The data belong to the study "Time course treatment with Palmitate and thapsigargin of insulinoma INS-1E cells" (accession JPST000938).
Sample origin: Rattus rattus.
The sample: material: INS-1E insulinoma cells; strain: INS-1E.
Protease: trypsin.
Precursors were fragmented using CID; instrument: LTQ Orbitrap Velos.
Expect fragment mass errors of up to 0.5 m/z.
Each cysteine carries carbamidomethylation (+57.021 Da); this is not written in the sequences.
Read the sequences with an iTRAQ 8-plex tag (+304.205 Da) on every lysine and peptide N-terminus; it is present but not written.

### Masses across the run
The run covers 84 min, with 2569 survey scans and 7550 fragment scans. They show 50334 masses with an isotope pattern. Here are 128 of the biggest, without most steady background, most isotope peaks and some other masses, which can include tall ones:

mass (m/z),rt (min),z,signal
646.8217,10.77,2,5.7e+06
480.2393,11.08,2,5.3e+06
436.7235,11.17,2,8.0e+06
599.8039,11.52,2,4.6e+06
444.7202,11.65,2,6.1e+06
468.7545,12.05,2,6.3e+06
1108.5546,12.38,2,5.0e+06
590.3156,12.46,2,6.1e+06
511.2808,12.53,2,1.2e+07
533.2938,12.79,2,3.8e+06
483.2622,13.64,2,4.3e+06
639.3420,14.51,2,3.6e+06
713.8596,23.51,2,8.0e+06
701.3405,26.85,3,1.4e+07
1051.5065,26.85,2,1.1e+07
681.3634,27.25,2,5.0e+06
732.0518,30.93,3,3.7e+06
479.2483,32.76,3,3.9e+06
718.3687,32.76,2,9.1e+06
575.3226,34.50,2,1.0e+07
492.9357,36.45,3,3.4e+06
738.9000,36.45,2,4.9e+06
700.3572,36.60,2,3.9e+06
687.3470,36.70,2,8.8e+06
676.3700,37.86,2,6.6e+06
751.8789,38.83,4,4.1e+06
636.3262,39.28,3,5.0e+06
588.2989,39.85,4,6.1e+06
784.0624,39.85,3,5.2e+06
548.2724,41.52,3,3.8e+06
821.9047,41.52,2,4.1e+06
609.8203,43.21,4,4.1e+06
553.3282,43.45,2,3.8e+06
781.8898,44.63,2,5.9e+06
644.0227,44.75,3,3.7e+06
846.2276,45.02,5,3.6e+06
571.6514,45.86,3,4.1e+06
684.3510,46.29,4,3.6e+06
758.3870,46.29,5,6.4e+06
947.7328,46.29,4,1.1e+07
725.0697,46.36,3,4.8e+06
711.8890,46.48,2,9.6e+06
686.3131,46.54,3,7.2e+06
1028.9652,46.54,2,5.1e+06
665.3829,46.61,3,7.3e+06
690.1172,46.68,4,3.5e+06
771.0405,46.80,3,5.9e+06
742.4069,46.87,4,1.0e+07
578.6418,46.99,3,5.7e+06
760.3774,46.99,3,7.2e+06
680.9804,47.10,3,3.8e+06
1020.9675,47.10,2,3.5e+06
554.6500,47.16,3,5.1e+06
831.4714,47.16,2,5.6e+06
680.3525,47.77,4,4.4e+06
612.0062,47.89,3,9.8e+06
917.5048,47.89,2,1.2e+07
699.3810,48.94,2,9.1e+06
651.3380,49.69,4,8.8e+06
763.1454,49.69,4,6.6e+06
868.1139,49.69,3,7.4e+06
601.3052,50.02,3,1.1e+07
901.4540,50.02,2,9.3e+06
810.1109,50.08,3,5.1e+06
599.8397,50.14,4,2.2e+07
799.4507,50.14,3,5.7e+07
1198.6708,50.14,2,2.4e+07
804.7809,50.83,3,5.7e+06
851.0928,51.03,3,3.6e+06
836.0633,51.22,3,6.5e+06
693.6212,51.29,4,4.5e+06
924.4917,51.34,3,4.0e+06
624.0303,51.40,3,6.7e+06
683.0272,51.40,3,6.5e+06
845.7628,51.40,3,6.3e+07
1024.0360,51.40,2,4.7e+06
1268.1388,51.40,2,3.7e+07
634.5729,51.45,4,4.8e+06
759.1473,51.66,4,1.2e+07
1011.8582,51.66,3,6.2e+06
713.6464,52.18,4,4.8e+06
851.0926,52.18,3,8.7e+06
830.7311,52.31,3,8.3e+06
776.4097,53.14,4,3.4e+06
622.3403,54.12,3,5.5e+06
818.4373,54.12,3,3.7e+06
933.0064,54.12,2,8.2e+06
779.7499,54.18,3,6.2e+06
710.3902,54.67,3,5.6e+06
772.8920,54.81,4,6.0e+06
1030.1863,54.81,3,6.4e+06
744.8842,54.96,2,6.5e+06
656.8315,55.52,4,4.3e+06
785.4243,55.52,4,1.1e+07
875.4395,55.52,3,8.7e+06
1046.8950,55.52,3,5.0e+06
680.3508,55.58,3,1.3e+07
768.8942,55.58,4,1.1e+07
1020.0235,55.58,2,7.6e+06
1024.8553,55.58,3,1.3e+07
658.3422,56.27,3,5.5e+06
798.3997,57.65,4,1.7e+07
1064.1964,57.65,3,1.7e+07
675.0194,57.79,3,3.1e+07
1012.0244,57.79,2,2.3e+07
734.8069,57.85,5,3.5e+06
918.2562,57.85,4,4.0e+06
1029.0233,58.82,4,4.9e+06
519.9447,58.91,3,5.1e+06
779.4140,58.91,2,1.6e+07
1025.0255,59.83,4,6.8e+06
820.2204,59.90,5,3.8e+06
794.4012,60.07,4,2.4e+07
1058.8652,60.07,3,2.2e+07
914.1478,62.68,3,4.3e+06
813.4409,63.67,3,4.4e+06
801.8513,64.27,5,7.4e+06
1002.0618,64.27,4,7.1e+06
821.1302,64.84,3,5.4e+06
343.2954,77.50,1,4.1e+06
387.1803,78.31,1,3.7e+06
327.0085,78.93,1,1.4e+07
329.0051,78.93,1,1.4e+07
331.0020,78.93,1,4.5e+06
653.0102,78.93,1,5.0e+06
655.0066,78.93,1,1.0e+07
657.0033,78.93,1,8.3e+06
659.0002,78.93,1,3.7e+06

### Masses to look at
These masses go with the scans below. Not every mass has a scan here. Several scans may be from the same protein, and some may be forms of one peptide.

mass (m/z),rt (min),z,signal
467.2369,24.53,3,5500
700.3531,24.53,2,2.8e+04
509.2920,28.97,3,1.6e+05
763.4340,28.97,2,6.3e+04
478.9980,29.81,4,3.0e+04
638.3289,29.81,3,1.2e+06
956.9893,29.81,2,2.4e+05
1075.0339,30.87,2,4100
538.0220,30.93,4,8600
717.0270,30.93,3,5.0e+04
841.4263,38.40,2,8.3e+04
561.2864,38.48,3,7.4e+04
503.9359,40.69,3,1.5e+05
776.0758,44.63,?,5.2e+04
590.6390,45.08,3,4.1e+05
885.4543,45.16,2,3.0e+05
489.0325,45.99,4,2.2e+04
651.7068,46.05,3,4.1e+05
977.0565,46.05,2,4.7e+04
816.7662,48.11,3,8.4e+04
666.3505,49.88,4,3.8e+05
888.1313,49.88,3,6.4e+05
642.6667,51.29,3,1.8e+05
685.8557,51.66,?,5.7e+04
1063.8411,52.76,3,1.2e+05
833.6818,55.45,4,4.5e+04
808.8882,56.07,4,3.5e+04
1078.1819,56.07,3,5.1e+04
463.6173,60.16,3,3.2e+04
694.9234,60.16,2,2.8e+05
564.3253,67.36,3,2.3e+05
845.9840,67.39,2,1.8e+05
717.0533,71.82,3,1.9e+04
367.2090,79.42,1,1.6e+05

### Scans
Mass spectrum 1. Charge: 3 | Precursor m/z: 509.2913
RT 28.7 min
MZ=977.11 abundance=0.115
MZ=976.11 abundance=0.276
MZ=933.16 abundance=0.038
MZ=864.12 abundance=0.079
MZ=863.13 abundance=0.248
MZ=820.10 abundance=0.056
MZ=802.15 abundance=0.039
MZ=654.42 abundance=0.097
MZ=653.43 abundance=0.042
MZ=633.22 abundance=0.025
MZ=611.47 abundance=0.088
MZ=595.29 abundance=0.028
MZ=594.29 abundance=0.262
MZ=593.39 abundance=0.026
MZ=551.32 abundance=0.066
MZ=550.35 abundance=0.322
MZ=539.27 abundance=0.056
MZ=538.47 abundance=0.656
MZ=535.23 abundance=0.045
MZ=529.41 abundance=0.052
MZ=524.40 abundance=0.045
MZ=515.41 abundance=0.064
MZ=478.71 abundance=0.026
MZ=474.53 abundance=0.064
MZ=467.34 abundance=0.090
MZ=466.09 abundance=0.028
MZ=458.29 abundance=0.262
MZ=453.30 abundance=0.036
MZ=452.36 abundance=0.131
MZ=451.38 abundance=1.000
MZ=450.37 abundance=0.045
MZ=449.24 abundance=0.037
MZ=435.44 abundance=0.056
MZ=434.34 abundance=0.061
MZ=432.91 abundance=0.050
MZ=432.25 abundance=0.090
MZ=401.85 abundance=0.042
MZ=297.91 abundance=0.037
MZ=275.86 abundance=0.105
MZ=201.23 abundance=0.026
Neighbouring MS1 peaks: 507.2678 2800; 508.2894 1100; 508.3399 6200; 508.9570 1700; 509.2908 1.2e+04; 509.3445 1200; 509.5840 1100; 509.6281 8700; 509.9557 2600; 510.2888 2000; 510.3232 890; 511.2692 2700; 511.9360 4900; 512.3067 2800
Shortlist: {"EAQDDLVK": "strong", "EEGNELVK": "very weak"}
Another sequence also explains some of the peaks.
Annotated peaks (best match): y1 451.38, b7^2 538.47, y2 550.35, b5 863.13, y1+i 452.36, y2^2 275.86, b5^2 432.25, b5+i 864.12, y2+i 551.32, b7-H2O^2 529.41, b3 633.22

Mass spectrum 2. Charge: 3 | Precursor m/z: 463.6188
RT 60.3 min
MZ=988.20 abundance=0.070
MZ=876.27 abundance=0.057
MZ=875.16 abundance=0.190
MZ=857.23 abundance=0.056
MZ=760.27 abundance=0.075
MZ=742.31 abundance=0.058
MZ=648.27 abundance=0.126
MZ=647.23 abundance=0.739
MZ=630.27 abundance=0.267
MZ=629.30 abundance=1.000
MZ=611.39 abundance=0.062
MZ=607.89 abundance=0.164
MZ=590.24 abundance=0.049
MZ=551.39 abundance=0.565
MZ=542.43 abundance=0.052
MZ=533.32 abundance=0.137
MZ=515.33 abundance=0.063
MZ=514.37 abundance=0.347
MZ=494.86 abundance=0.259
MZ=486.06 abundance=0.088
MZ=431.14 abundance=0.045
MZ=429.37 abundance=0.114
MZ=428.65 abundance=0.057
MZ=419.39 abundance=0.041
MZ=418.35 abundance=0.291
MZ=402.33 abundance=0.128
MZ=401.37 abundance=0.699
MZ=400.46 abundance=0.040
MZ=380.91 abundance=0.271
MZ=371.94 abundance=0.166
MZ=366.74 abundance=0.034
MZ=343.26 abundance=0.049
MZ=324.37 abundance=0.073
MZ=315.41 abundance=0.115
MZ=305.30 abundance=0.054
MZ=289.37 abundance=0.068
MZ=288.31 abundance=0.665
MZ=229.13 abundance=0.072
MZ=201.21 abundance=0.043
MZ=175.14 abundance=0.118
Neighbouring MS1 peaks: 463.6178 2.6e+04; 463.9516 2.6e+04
Shortlist: {"LDGGLDLLLR": "very strong"}
Annotated peaks: y5 629.30, b4 647.23, y3 401.37, y2 288.31, b8^2 551.39, y4 514.37, b1 418.35, b5^2 380.91, y5+i 630.27, b7^2 494.86, y6^2 or b5-H2O^2 371.94, b9^2 607.89, b2 533.32, y3+i 402.33, b4+i 648.27, y1 175.14, y5^2 315.41, b7-H2O^2 or y9^2 486.06, b5 760.27, y5-H2O 611.39, y8^2 428.65, b8-H2O^2 542.43, b3 590.24, y3^2 201.21, b1+i 419.39, y7^2 400.46

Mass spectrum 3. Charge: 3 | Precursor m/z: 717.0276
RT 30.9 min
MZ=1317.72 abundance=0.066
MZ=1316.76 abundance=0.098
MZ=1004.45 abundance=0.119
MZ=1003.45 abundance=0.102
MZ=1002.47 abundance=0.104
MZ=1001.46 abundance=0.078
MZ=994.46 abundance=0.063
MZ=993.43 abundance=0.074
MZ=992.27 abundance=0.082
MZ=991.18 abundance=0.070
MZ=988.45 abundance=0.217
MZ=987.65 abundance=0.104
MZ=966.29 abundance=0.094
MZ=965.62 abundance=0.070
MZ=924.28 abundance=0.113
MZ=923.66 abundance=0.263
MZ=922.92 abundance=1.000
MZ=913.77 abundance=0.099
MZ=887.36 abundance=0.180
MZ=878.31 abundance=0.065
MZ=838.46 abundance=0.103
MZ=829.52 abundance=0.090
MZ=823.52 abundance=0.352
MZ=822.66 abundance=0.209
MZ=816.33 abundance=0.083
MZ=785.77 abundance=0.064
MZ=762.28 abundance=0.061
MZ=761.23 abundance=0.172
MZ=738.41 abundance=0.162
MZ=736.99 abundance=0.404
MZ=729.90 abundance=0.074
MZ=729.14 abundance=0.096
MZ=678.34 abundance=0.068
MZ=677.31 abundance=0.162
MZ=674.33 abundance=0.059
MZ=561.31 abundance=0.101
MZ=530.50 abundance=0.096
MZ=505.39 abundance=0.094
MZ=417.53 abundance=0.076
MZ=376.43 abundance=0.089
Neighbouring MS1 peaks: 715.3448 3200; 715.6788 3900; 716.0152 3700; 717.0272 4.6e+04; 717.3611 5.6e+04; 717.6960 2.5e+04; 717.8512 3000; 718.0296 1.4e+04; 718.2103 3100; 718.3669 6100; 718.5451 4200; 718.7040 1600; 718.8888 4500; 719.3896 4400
Shortlist: {"AEGDRPEVTESISPSDR": "very strong"}
Annotated peaks: y13^2 736.99, b16^2 988.45, b14^2 or y16^2 887.36, y7 761.23, b4 677.31, b11^2 738.41, b13^2 838.46, y5 561.31, y12 1316.76, b7^2 530.50, b2 505.39, b13-H2O^2 829.52, b1 376.43, b5-NH3 816.33, b5^2 417.53, b4+i 678.34, y12+i 1317.72, y7+i 762.28, y6 674.33

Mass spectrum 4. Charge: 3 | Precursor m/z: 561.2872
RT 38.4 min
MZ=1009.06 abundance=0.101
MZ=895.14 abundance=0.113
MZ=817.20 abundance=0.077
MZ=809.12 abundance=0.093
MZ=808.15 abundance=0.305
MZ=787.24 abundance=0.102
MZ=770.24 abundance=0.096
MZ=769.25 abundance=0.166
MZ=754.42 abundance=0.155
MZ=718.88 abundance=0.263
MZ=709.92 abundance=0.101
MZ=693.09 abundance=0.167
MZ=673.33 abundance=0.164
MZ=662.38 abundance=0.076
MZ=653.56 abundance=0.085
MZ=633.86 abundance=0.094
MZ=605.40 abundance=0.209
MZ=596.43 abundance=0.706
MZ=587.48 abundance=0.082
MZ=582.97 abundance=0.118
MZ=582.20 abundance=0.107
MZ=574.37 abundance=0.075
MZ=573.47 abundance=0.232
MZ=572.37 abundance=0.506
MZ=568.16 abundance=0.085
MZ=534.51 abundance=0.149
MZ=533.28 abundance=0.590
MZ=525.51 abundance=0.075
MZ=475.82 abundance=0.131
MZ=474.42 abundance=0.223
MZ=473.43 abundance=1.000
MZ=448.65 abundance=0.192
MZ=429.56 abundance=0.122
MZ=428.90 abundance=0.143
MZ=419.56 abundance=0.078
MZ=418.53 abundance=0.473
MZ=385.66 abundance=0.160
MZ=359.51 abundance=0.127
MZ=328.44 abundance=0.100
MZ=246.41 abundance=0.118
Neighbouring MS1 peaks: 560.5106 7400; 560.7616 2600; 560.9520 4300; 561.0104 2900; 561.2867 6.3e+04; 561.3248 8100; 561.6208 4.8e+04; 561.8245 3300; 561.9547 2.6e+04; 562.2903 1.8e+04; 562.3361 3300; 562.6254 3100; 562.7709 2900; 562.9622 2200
Shortlist: {"LDCDSNTVNLAR": "very strong"}
Annotated peaks: y4 473.43, b8-H2O^2 596.43, b2 533.28, y5 572.37, b1 418.53, b4 808.15, b10^2 718.88, y5+i 573.47, y4+i 474.42, b8^2 605.40, y6 673.33, b11^2 754.42, y8-H2O^2 428.90, y7 787.24, b10-H2O^2 709.92, b4+i 809.12, b9-H2O^2 653.56, b1+i 419.56, b9^2 662.38

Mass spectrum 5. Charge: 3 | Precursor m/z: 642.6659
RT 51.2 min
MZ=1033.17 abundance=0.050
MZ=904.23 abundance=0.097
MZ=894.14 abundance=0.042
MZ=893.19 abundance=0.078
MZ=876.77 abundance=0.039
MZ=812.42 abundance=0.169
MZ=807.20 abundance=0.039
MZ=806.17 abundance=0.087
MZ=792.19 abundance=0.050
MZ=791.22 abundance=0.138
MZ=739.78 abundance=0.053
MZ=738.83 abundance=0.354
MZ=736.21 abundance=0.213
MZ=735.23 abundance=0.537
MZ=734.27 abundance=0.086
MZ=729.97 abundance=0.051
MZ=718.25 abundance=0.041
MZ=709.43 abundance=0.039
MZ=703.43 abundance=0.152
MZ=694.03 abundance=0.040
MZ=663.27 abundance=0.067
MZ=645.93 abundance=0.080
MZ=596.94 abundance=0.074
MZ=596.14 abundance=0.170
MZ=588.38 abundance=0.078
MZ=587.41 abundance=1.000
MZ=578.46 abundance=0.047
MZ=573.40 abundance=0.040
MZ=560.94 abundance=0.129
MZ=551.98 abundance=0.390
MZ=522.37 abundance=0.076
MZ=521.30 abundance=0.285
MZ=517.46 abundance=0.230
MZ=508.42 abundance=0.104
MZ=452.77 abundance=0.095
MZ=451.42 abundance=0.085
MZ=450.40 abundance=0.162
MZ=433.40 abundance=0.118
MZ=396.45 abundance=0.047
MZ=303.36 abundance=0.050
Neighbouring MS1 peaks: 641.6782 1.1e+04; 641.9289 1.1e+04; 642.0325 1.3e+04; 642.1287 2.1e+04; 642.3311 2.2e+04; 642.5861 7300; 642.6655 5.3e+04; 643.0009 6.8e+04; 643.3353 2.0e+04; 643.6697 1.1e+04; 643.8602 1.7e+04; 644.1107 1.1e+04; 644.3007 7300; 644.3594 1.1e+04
Shortlist: {"QTEAGLESAVDAFQR": "very strong"}
Annotated peaks: b9-H2O^2 587.41, y6 735.23, b8-H2O^2 551.98, b12^2 738.83, y4 521.30, b7^2 517.46, y6+i 736.21, b9^2 596.14, b13^2 812.42, b11^2 703.43, b5 791.22, b8^2 560.94, b7-H2O^2 508.42, b6 904.23, b6^2 452.77, y7 806.17, b4 734.27, b10^2 645.93, y8 893.19, y4+i 522.37, b3 663.27, b12-H2O^2 729.97, b5+i 792.19, y8+i 894.14, y6-NH3 718.25, y7+i 807.20

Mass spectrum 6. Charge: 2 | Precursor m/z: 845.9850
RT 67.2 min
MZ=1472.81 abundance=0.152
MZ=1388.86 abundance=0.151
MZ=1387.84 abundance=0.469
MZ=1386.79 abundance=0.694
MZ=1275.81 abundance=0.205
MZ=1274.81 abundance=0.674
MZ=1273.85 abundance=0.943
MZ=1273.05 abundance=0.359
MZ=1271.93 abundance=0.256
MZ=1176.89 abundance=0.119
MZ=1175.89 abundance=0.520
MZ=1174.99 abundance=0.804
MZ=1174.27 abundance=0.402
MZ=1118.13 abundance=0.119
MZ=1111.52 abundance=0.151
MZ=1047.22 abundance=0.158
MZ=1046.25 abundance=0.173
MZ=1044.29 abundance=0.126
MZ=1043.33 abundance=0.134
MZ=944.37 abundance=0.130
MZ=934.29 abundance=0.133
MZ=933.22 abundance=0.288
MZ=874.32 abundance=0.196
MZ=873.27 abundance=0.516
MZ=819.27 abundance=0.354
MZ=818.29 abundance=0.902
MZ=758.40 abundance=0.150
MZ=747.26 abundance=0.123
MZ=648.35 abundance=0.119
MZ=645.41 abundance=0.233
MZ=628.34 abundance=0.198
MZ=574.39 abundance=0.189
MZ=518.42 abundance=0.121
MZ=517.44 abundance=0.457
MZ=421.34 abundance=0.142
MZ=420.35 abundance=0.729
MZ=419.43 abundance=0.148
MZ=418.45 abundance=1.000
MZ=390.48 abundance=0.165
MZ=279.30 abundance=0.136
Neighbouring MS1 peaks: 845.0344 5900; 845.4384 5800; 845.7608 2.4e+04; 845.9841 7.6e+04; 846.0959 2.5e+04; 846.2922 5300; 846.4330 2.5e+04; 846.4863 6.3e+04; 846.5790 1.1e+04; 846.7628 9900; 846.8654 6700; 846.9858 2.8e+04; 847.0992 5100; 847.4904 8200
Shortlist: {"LVGALDAVLDSSAR": "very strong"}
Annotated peaks: b1 418.45, y13 1273.85, y8 818.29, y4 420.35, y13+i 1274.81, b6 873.27, b2 517.44, y12 1174.27, y8+i 819.27, y9 933.22, b10 1271.93, b4 645.41, y13-H2O^2 or b4-NH3 628.34, b6+i 874.32, b3 574.39, y10 1046.25, a1 390.48, b5 758.40, b1+i 419.43, y4+i 421.34, y9+i 934.29, b7 944.37, y7 747.26, b2+i 518.42, y6 648.35

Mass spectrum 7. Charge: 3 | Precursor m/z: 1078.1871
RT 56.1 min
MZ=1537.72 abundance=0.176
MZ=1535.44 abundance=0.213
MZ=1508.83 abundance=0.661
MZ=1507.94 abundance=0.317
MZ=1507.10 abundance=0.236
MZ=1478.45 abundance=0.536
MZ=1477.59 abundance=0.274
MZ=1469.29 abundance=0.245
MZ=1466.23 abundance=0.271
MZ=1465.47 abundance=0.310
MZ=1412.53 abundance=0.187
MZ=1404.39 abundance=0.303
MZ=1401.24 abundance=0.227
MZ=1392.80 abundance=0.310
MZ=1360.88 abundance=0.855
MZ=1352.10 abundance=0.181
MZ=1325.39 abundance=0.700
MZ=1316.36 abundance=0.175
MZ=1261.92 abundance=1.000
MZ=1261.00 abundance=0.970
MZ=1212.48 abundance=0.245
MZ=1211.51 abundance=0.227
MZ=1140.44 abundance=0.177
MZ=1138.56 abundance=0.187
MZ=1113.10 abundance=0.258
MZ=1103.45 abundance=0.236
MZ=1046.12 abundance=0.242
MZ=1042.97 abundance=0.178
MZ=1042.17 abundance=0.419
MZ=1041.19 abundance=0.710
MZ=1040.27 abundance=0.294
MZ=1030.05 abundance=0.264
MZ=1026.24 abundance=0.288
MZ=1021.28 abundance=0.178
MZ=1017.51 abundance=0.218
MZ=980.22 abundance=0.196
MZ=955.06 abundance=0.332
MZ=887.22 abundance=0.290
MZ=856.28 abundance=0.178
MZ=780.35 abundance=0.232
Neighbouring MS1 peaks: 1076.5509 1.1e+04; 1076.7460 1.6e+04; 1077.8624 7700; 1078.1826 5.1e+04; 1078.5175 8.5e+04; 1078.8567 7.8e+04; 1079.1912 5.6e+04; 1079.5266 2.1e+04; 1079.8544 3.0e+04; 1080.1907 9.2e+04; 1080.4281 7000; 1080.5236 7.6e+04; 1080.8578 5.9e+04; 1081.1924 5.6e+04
Shortlist: {"EKPYECNELGETFSQVQASFNM[Oxidation]": "strong"}
Annotated peaks: b16^2 1261.00, b20^2 1477.59, b12^2 1030.05, b13^2 1103.45, b15^2 1211.51, b12-H2O^2 1021.28

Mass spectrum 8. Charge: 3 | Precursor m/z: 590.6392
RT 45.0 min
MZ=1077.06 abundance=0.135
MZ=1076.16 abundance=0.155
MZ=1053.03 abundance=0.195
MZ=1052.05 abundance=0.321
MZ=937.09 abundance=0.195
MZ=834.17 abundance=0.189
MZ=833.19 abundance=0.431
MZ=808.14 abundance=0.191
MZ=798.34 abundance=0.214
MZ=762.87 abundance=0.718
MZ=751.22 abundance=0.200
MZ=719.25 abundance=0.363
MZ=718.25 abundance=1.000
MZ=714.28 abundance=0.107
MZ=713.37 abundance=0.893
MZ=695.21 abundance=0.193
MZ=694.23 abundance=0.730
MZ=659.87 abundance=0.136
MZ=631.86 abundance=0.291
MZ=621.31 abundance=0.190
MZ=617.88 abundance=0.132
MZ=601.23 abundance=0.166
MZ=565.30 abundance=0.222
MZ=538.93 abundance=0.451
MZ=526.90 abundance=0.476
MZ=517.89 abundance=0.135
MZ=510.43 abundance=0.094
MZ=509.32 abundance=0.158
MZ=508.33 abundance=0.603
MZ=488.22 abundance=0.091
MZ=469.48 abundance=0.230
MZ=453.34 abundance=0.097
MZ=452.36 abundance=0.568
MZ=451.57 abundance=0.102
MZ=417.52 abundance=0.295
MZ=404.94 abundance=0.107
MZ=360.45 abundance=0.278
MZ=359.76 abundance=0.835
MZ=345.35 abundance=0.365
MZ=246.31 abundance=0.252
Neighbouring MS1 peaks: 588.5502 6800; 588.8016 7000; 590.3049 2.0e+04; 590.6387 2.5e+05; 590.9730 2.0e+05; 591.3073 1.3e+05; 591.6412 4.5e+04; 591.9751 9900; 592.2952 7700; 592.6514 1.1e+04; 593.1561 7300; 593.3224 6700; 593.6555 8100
Shortlist: {"M[Oxidation]LEGGEDPLYVAR": "very strong"}
Annotated peaks: y6 718.25, b10^2 713.37, y6^2 359.76, b3 694.23, b11^2 762.87, y4 508.33, b7^2 526.90, y10^2 538.93, y7 833.19, y3 345.35, y6+i 719.25, y7^2 417.52, b9^2 631.86, b6^2 469.48, b2 565.30, b12^2 798.34, b4 751.22, b3+i 695.21, b5 808.14, y5 621.31, y7+i 834.17, y4+i 509.32, y12^2 659.87, b7-H2O^2 517.89

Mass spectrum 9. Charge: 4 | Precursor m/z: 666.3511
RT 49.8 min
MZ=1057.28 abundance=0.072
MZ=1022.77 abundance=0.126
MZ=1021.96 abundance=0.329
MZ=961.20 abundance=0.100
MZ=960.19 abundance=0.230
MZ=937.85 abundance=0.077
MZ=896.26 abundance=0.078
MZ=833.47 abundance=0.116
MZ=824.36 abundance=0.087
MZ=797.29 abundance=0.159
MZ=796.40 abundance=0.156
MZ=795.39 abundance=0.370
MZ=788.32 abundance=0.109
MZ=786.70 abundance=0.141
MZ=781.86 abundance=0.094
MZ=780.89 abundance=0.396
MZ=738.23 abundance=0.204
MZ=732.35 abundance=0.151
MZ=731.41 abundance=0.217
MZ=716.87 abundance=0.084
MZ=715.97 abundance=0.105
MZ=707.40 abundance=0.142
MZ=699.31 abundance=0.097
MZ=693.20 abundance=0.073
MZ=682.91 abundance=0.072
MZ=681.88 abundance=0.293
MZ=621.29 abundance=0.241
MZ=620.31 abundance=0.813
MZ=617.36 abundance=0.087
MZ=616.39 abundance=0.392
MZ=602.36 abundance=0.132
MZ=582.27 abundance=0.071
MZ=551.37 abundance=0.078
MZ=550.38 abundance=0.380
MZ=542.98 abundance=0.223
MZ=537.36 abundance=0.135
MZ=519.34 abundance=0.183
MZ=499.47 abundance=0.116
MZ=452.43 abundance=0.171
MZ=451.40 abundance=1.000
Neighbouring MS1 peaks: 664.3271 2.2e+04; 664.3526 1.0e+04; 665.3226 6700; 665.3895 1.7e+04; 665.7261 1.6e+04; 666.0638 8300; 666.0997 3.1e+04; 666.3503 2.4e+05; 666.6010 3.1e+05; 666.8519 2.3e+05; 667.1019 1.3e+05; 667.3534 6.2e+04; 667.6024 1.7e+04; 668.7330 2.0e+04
Shortlist: {"TLTPAGDLQETFSGM[Oxidation]DQVK": "very strong"}
Annotated peaks: y1 451.40, b3 620.31, b12-H2O^2 780.89, y8^2 616.39, y2 550.38, y11^2 795.39, y16^2 1021.96, b3+i 621.29, y7^2 542.98, y10^2 731.41, b2 519.34, y1+i 452.43, b11-H2O^2 707.40, b3-H2O 602.36, b13^2 833.47, y6^2 499.47, b5 788.32, y2+i 551.37, y14^2 937.85, b17^2 1057.28

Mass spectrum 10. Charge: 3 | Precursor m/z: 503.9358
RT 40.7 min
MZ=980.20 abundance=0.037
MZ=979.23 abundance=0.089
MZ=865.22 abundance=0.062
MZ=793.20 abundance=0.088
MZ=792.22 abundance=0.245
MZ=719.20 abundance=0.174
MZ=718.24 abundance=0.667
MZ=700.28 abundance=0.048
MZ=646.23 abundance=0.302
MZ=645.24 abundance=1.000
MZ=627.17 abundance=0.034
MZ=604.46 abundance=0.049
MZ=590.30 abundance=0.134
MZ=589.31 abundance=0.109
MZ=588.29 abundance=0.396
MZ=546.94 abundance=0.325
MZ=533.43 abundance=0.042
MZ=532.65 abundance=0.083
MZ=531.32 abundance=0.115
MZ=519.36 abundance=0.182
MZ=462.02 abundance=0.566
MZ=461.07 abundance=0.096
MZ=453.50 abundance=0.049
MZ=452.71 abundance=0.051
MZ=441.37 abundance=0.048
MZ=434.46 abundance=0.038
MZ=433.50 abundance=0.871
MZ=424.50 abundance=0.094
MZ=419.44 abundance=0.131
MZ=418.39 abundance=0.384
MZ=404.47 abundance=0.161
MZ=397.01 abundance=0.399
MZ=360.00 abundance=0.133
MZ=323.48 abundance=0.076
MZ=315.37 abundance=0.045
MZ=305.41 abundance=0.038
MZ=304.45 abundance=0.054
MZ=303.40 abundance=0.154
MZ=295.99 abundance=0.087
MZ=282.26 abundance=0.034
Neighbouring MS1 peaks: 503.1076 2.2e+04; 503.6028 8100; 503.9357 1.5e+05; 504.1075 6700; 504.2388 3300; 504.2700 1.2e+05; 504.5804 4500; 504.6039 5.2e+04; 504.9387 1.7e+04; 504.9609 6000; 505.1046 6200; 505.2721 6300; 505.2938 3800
Shortlist: {"VDAQFGGIDQR": "very strong"}
Annotated peaks: y6 645.24, b5^2 433.50, b4 718.24, b6^2 462.02, y7^2 397.01, y5 588.29, y3 418.39, b8^2 546.94, y6+i 646.23, y7 792.22, b2 519.36, b4+i 719.20, b1 404.47, y2 303.40, b3 590.30, y3+i 419.44, y4 531.32, y5+i 589.31, y8^2 461.07, b5-H2O^2 424.50, y7+i 793.20, y6^2 323.48, b9^2 604.46, b4-H2O 700.28

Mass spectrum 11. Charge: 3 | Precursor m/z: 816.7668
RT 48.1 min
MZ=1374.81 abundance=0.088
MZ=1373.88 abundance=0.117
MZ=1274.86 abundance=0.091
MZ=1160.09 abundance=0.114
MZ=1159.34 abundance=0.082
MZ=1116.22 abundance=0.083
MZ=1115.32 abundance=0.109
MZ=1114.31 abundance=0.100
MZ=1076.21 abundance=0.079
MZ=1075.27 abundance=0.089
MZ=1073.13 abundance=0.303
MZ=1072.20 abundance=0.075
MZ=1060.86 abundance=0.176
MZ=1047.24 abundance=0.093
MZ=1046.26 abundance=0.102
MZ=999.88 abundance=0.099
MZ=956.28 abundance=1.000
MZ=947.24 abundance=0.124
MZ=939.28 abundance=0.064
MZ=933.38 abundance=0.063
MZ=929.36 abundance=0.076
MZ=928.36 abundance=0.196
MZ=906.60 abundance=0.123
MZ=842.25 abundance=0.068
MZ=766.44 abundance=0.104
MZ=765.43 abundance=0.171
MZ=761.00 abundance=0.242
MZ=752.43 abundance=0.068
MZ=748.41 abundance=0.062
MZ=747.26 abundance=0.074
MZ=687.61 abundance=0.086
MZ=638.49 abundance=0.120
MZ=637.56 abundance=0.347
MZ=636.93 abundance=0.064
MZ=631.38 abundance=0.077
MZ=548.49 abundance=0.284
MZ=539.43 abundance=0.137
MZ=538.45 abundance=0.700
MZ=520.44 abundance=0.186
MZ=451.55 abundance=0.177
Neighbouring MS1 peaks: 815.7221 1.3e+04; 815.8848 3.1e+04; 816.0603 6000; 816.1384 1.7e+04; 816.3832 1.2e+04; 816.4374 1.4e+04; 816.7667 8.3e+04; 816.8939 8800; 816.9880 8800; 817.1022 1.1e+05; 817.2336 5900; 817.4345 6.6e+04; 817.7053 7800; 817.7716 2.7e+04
Shortlist: {"SQPDGSGLLDVM[Oxidation]YQVSK": "very strong"}
Annotated peaks: b15^2 956.28, y2 538.45, y3 637.56, b12^2 761.00, b2 520.44, y1 451.55, y4 765.43, y2+i 539.43, b15-H2O^2 947.24, b14^2 906.60, y3+i 638.49, b11 1373.88, y4+i 766.44, b16^2 999.88, b10 1274.86, b11+i 1374.81, b11^2 687.61, b7 933.38

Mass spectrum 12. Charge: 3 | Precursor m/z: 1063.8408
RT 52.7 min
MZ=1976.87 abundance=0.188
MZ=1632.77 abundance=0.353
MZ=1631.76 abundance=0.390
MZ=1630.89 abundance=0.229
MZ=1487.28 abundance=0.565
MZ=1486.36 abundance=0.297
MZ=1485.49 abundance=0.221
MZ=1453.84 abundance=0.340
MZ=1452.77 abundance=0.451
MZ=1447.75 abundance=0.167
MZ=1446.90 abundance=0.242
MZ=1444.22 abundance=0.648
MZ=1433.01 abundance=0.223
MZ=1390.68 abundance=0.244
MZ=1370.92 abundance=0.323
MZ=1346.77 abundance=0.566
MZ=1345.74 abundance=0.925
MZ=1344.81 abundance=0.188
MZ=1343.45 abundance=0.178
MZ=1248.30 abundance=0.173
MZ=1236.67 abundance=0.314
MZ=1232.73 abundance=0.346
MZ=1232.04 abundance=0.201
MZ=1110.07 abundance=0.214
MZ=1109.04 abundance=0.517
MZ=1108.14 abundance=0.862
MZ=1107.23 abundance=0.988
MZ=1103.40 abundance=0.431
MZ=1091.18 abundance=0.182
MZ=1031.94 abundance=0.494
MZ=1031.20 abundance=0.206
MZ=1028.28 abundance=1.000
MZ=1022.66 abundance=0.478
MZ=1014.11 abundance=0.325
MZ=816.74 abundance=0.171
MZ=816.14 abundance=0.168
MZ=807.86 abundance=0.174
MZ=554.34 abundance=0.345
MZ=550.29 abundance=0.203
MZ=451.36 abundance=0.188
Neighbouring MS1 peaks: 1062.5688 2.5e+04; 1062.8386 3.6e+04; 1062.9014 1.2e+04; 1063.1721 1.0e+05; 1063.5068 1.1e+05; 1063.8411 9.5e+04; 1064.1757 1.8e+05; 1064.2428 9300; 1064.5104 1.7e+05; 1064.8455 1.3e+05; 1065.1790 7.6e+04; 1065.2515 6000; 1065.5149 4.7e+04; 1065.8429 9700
Shortlist: {"MYENFVEEVDAVDNGISQWAEGEPR as its M+1 isotope": "weak", "GAGPGRDQGFQGEHGSDSEGRGEGIPSSR as its M+1 isotope": "very weak", "MYENFVEEVDAVDN[Deamidated]GISQWAEGEPR": "very weak"}
Annotated peaks (best match): b11 1631.76, b11+i 1632.77, y12 1343.45, b11^2 816.74

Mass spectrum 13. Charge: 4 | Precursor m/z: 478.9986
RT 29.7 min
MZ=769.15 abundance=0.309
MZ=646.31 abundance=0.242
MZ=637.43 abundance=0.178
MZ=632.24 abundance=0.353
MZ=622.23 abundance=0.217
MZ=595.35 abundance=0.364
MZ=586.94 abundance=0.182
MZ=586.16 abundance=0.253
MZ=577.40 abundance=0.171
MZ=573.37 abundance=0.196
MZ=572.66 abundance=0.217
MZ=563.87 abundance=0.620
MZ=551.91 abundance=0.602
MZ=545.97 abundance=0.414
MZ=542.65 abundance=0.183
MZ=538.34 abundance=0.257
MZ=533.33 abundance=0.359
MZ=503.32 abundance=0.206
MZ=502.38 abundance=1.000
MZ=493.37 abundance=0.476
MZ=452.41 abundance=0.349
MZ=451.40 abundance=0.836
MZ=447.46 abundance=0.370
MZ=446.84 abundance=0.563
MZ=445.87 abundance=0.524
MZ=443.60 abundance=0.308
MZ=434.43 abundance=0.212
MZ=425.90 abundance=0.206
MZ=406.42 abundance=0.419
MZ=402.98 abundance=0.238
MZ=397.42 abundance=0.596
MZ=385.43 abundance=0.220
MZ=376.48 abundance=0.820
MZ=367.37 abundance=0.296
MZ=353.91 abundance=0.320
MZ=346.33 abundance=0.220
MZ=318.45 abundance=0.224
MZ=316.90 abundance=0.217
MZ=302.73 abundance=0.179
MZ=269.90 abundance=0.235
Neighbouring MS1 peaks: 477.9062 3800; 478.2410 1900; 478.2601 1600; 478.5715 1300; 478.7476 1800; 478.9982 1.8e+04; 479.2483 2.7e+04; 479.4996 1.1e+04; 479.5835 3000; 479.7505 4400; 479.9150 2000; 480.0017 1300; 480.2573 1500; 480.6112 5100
Shortlist: {"DTTM[Oxidation]YAVSADSK": "strong"}
Annotated peaks: b6^2 502.38, y1 451.40, b7^2 551.91, a2 or b6-H2O^2 493.37, y5^2 406.42, b8^2 595.35, y1+i 452.41, y2 538.34, y9^2 646.31, y2^2 269.90, b3 622.23, y8^2 572.66, y9-H2O^2 637.43

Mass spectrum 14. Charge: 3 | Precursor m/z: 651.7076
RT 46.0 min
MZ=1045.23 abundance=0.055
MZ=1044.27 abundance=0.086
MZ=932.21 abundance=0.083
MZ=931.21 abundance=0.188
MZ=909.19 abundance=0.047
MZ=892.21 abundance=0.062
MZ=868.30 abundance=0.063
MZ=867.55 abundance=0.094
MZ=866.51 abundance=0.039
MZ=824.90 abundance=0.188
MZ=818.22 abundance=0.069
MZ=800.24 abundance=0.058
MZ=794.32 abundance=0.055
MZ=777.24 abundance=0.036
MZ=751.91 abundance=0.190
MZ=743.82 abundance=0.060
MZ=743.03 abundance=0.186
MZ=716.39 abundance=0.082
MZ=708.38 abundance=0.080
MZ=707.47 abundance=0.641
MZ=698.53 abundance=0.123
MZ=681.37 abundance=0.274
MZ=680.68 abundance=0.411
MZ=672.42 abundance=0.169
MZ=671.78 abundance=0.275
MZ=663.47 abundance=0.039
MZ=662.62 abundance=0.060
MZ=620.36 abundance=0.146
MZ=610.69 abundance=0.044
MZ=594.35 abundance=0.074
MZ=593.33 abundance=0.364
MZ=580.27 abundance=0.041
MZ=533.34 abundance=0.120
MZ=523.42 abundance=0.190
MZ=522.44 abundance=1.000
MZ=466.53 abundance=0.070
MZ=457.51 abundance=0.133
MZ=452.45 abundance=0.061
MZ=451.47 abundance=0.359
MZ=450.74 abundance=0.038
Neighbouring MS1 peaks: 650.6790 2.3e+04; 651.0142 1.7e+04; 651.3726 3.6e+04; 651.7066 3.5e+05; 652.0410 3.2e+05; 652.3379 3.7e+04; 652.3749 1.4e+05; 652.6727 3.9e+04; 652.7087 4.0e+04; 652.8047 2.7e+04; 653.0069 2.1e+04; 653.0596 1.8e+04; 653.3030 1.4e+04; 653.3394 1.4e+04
Shortlist: {"DLSPTLLDNSAAK": "very strong"}
Annotated peaks: y2 522.44, b11-H2O^2 707.47, b10^2 or y4 680.68, y3 593.33, y1 451.47, b10-H2O^2 671.78, b12^2 751.91, y2+i 523.42, b12-H2O^2 743.03, b3 620.36, b6-H2O^2 457.51, b2 533.34, b11^2 716.39, y3+i 594.35, b6^2 466.53, y1+i 452.45, y5 794.32, b8^2 580.27

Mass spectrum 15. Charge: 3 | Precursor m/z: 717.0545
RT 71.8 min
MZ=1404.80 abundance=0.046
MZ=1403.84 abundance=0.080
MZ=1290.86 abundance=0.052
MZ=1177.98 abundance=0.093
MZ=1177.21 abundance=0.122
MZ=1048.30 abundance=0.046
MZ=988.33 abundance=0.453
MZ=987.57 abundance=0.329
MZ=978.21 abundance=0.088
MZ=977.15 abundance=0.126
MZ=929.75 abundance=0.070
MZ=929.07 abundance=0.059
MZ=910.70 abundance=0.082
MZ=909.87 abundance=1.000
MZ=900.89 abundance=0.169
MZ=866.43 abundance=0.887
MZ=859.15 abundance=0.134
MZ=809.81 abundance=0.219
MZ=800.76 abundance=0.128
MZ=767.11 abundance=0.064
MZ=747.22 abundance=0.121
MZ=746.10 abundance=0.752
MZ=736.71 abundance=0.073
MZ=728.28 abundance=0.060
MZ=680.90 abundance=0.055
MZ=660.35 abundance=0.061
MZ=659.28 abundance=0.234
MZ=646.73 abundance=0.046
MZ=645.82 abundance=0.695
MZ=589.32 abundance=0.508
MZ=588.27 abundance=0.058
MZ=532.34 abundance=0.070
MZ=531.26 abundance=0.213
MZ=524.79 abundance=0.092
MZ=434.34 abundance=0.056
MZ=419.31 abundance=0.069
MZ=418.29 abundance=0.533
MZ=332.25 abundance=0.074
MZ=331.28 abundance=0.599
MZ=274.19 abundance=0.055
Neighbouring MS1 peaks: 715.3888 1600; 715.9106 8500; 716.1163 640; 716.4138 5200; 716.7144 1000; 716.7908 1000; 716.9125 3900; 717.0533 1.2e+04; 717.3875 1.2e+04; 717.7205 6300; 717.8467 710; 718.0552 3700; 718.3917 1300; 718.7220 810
Shortlist: {"EAM[Oxidation]DPIAELLSQLSGVR": "very strong"}
Annotated peaks: b14^2 909.87, b13^2 866.43, b11^2 or y7 746.10, b9^2 645.82, y3 331.28, y4 418.29, b8^2 589.32, b16^2 988.33, y6 659.28, b12^2 809.81, y5 531.26, b14-H2O^2 900.89, b12-H2O^2 800.76, b6 977.15, b8 1177.21, b7^2 524.79, b6+i 978.21, b10 1403.84, b11-H2O^2 736.71, y5+i 532.34, y4+i 419.31, b4 767.11, y6+i 660.35, y7-H2O 728.28, b1 434.34, y2 274.19, b7 1048.30, b10+i 1404.80

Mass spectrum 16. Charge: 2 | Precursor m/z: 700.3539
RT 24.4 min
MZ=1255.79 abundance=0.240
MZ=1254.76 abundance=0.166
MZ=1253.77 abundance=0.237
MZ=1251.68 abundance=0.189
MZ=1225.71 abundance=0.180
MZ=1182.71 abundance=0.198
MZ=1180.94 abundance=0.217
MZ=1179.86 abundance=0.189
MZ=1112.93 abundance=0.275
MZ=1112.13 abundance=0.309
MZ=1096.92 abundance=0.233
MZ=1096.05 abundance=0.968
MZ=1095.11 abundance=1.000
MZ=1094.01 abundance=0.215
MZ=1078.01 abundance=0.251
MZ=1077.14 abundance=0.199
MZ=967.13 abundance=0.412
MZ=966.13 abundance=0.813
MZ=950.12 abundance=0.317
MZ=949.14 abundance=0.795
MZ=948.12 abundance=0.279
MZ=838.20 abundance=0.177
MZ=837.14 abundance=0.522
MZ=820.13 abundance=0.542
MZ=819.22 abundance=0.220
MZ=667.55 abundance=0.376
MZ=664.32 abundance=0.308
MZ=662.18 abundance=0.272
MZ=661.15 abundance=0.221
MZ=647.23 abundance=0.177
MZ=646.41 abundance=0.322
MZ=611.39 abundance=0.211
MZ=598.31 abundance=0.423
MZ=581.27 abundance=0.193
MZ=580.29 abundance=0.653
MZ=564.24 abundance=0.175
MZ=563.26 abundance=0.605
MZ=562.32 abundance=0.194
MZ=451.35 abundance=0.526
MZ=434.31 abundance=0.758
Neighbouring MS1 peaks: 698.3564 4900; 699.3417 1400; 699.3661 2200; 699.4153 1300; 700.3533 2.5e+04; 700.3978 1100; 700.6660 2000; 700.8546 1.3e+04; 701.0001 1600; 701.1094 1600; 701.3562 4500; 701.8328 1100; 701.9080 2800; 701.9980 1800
Shortlist: {"EEQEEYIR": "very strong"}
Annotated peaks: y7 966.13, b5 949.14, b1 434.31, y4 580.29, b2 563.26, b4 820.13, y3 451.35, y6 837.14, y7+i 967.13, b5+i 950.12, b6 1112.13, y6-H2O 819.22, y4+i 581.27, y6+i 838.20, b2+i 564.24

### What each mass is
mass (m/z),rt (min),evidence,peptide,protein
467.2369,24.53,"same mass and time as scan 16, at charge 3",EEQEEYIR,Myo1b
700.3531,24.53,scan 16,EEQEEYIR,Myo1b
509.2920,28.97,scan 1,EAQDDLVK,Ezr
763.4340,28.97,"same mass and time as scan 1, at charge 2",EAQDDLVK,Ezr
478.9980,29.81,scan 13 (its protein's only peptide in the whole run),DTTM[Oxidation]YAVSADSK,Pmpca (rests on one peptide)
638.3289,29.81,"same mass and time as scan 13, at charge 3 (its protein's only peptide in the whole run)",DTTM[Oxidation]YAVSADSK,Pmpca (rests on one peptide)
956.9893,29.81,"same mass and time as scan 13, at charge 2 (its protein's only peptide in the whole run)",DTTM[Oxidation]YAVSADSK,Pmpca (rests on one peptide)
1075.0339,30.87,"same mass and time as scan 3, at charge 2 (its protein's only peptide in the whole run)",AEGDRPEVTESISPSDR,Lyst (rests on one peptide)
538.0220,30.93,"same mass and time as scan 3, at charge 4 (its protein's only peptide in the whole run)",AEGDRPEVTESISPSDR,Lyst (rests on one peptide)
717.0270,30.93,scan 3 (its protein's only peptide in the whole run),AEGDRPEVTESISPSDR,Lyst (rests on one peptide)
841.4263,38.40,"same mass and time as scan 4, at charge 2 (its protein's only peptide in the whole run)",LDCDSNTVNLAR,Rnf146 (rests on one peptide)
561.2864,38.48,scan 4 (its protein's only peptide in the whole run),LDCDSNTVNLAR,Rnf146 (rests on one peptide)
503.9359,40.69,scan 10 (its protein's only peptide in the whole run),VDAQFGGIDQR,Yars1 (rests on one peptide)
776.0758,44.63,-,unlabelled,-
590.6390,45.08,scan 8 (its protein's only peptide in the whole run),M[Oxidation]LEGGEDPLYVAR,Wrnip1 (rests on one peptide)
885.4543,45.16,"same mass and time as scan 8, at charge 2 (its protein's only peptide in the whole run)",M[Oxidation]LEGGEDPLYVAR,Wrnip1 (rests on one peptide)
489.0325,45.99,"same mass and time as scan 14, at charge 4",DLSPTLLDNSAAK,Cttnbp2nl
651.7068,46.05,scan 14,DLSPTLLDNSAAK,Cttnbp2nl
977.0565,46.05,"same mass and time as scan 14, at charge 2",DLSPTLLDNSAAK,Cttnbp2nl
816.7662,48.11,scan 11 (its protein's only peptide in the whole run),SQPDGSGLLDVM[Oxidation]YQVSK,Lcorl (rests on one peptide)
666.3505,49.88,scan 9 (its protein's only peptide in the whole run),TLTPAGDLQETFSGM[Oxidation]DQVK,Pitrm1 (rests on one peptide)
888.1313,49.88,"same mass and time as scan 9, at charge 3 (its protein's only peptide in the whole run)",TLTPAGDLQETFSGM[Oxidation]DQVK,Pitrm1 (rests on one peptide)
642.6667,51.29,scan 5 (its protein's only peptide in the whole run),QTEAGLESAVDAFQR,Rhpn2 (rests on one peptide)
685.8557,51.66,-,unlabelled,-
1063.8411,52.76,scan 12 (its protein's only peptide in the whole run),MYENFVEEVDAVDNGISQWAEGEPR as its M+1 isotope (uncertain),"Myg1, if the peptide is right (rests on one peptide)"
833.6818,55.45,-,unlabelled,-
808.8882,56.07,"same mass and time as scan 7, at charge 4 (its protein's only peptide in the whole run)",EKPYECNELGETFSQVQASFNM[Oxidation],Zfp655 (rests on one peptide)
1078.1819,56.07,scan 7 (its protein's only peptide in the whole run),EKPYECNELGETFSQVQASFNM[Oxidation],Zfp655 (rests on one peptide)
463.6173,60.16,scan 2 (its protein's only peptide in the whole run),LDGGLDLLLR,Sarm1 (rests on one peptide)
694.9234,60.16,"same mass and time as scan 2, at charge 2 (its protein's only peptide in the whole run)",LDGGLDLLLR,Sarm1 (rests on one peptide)
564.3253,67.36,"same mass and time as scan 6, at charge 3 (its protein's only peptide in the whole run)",LVGALDAVLDSSAR,Tbc1d8 (rests on one peptide)
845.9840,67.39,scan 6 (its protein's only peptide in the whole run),LVGALDAVLDSSAR,Tbc1d8 (rests on one peptide)
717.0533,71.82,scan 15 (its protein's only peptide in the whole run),EAM[Oxidation]DPIAELLSQLSGVR,Kcmf1 (rests on one peptide)
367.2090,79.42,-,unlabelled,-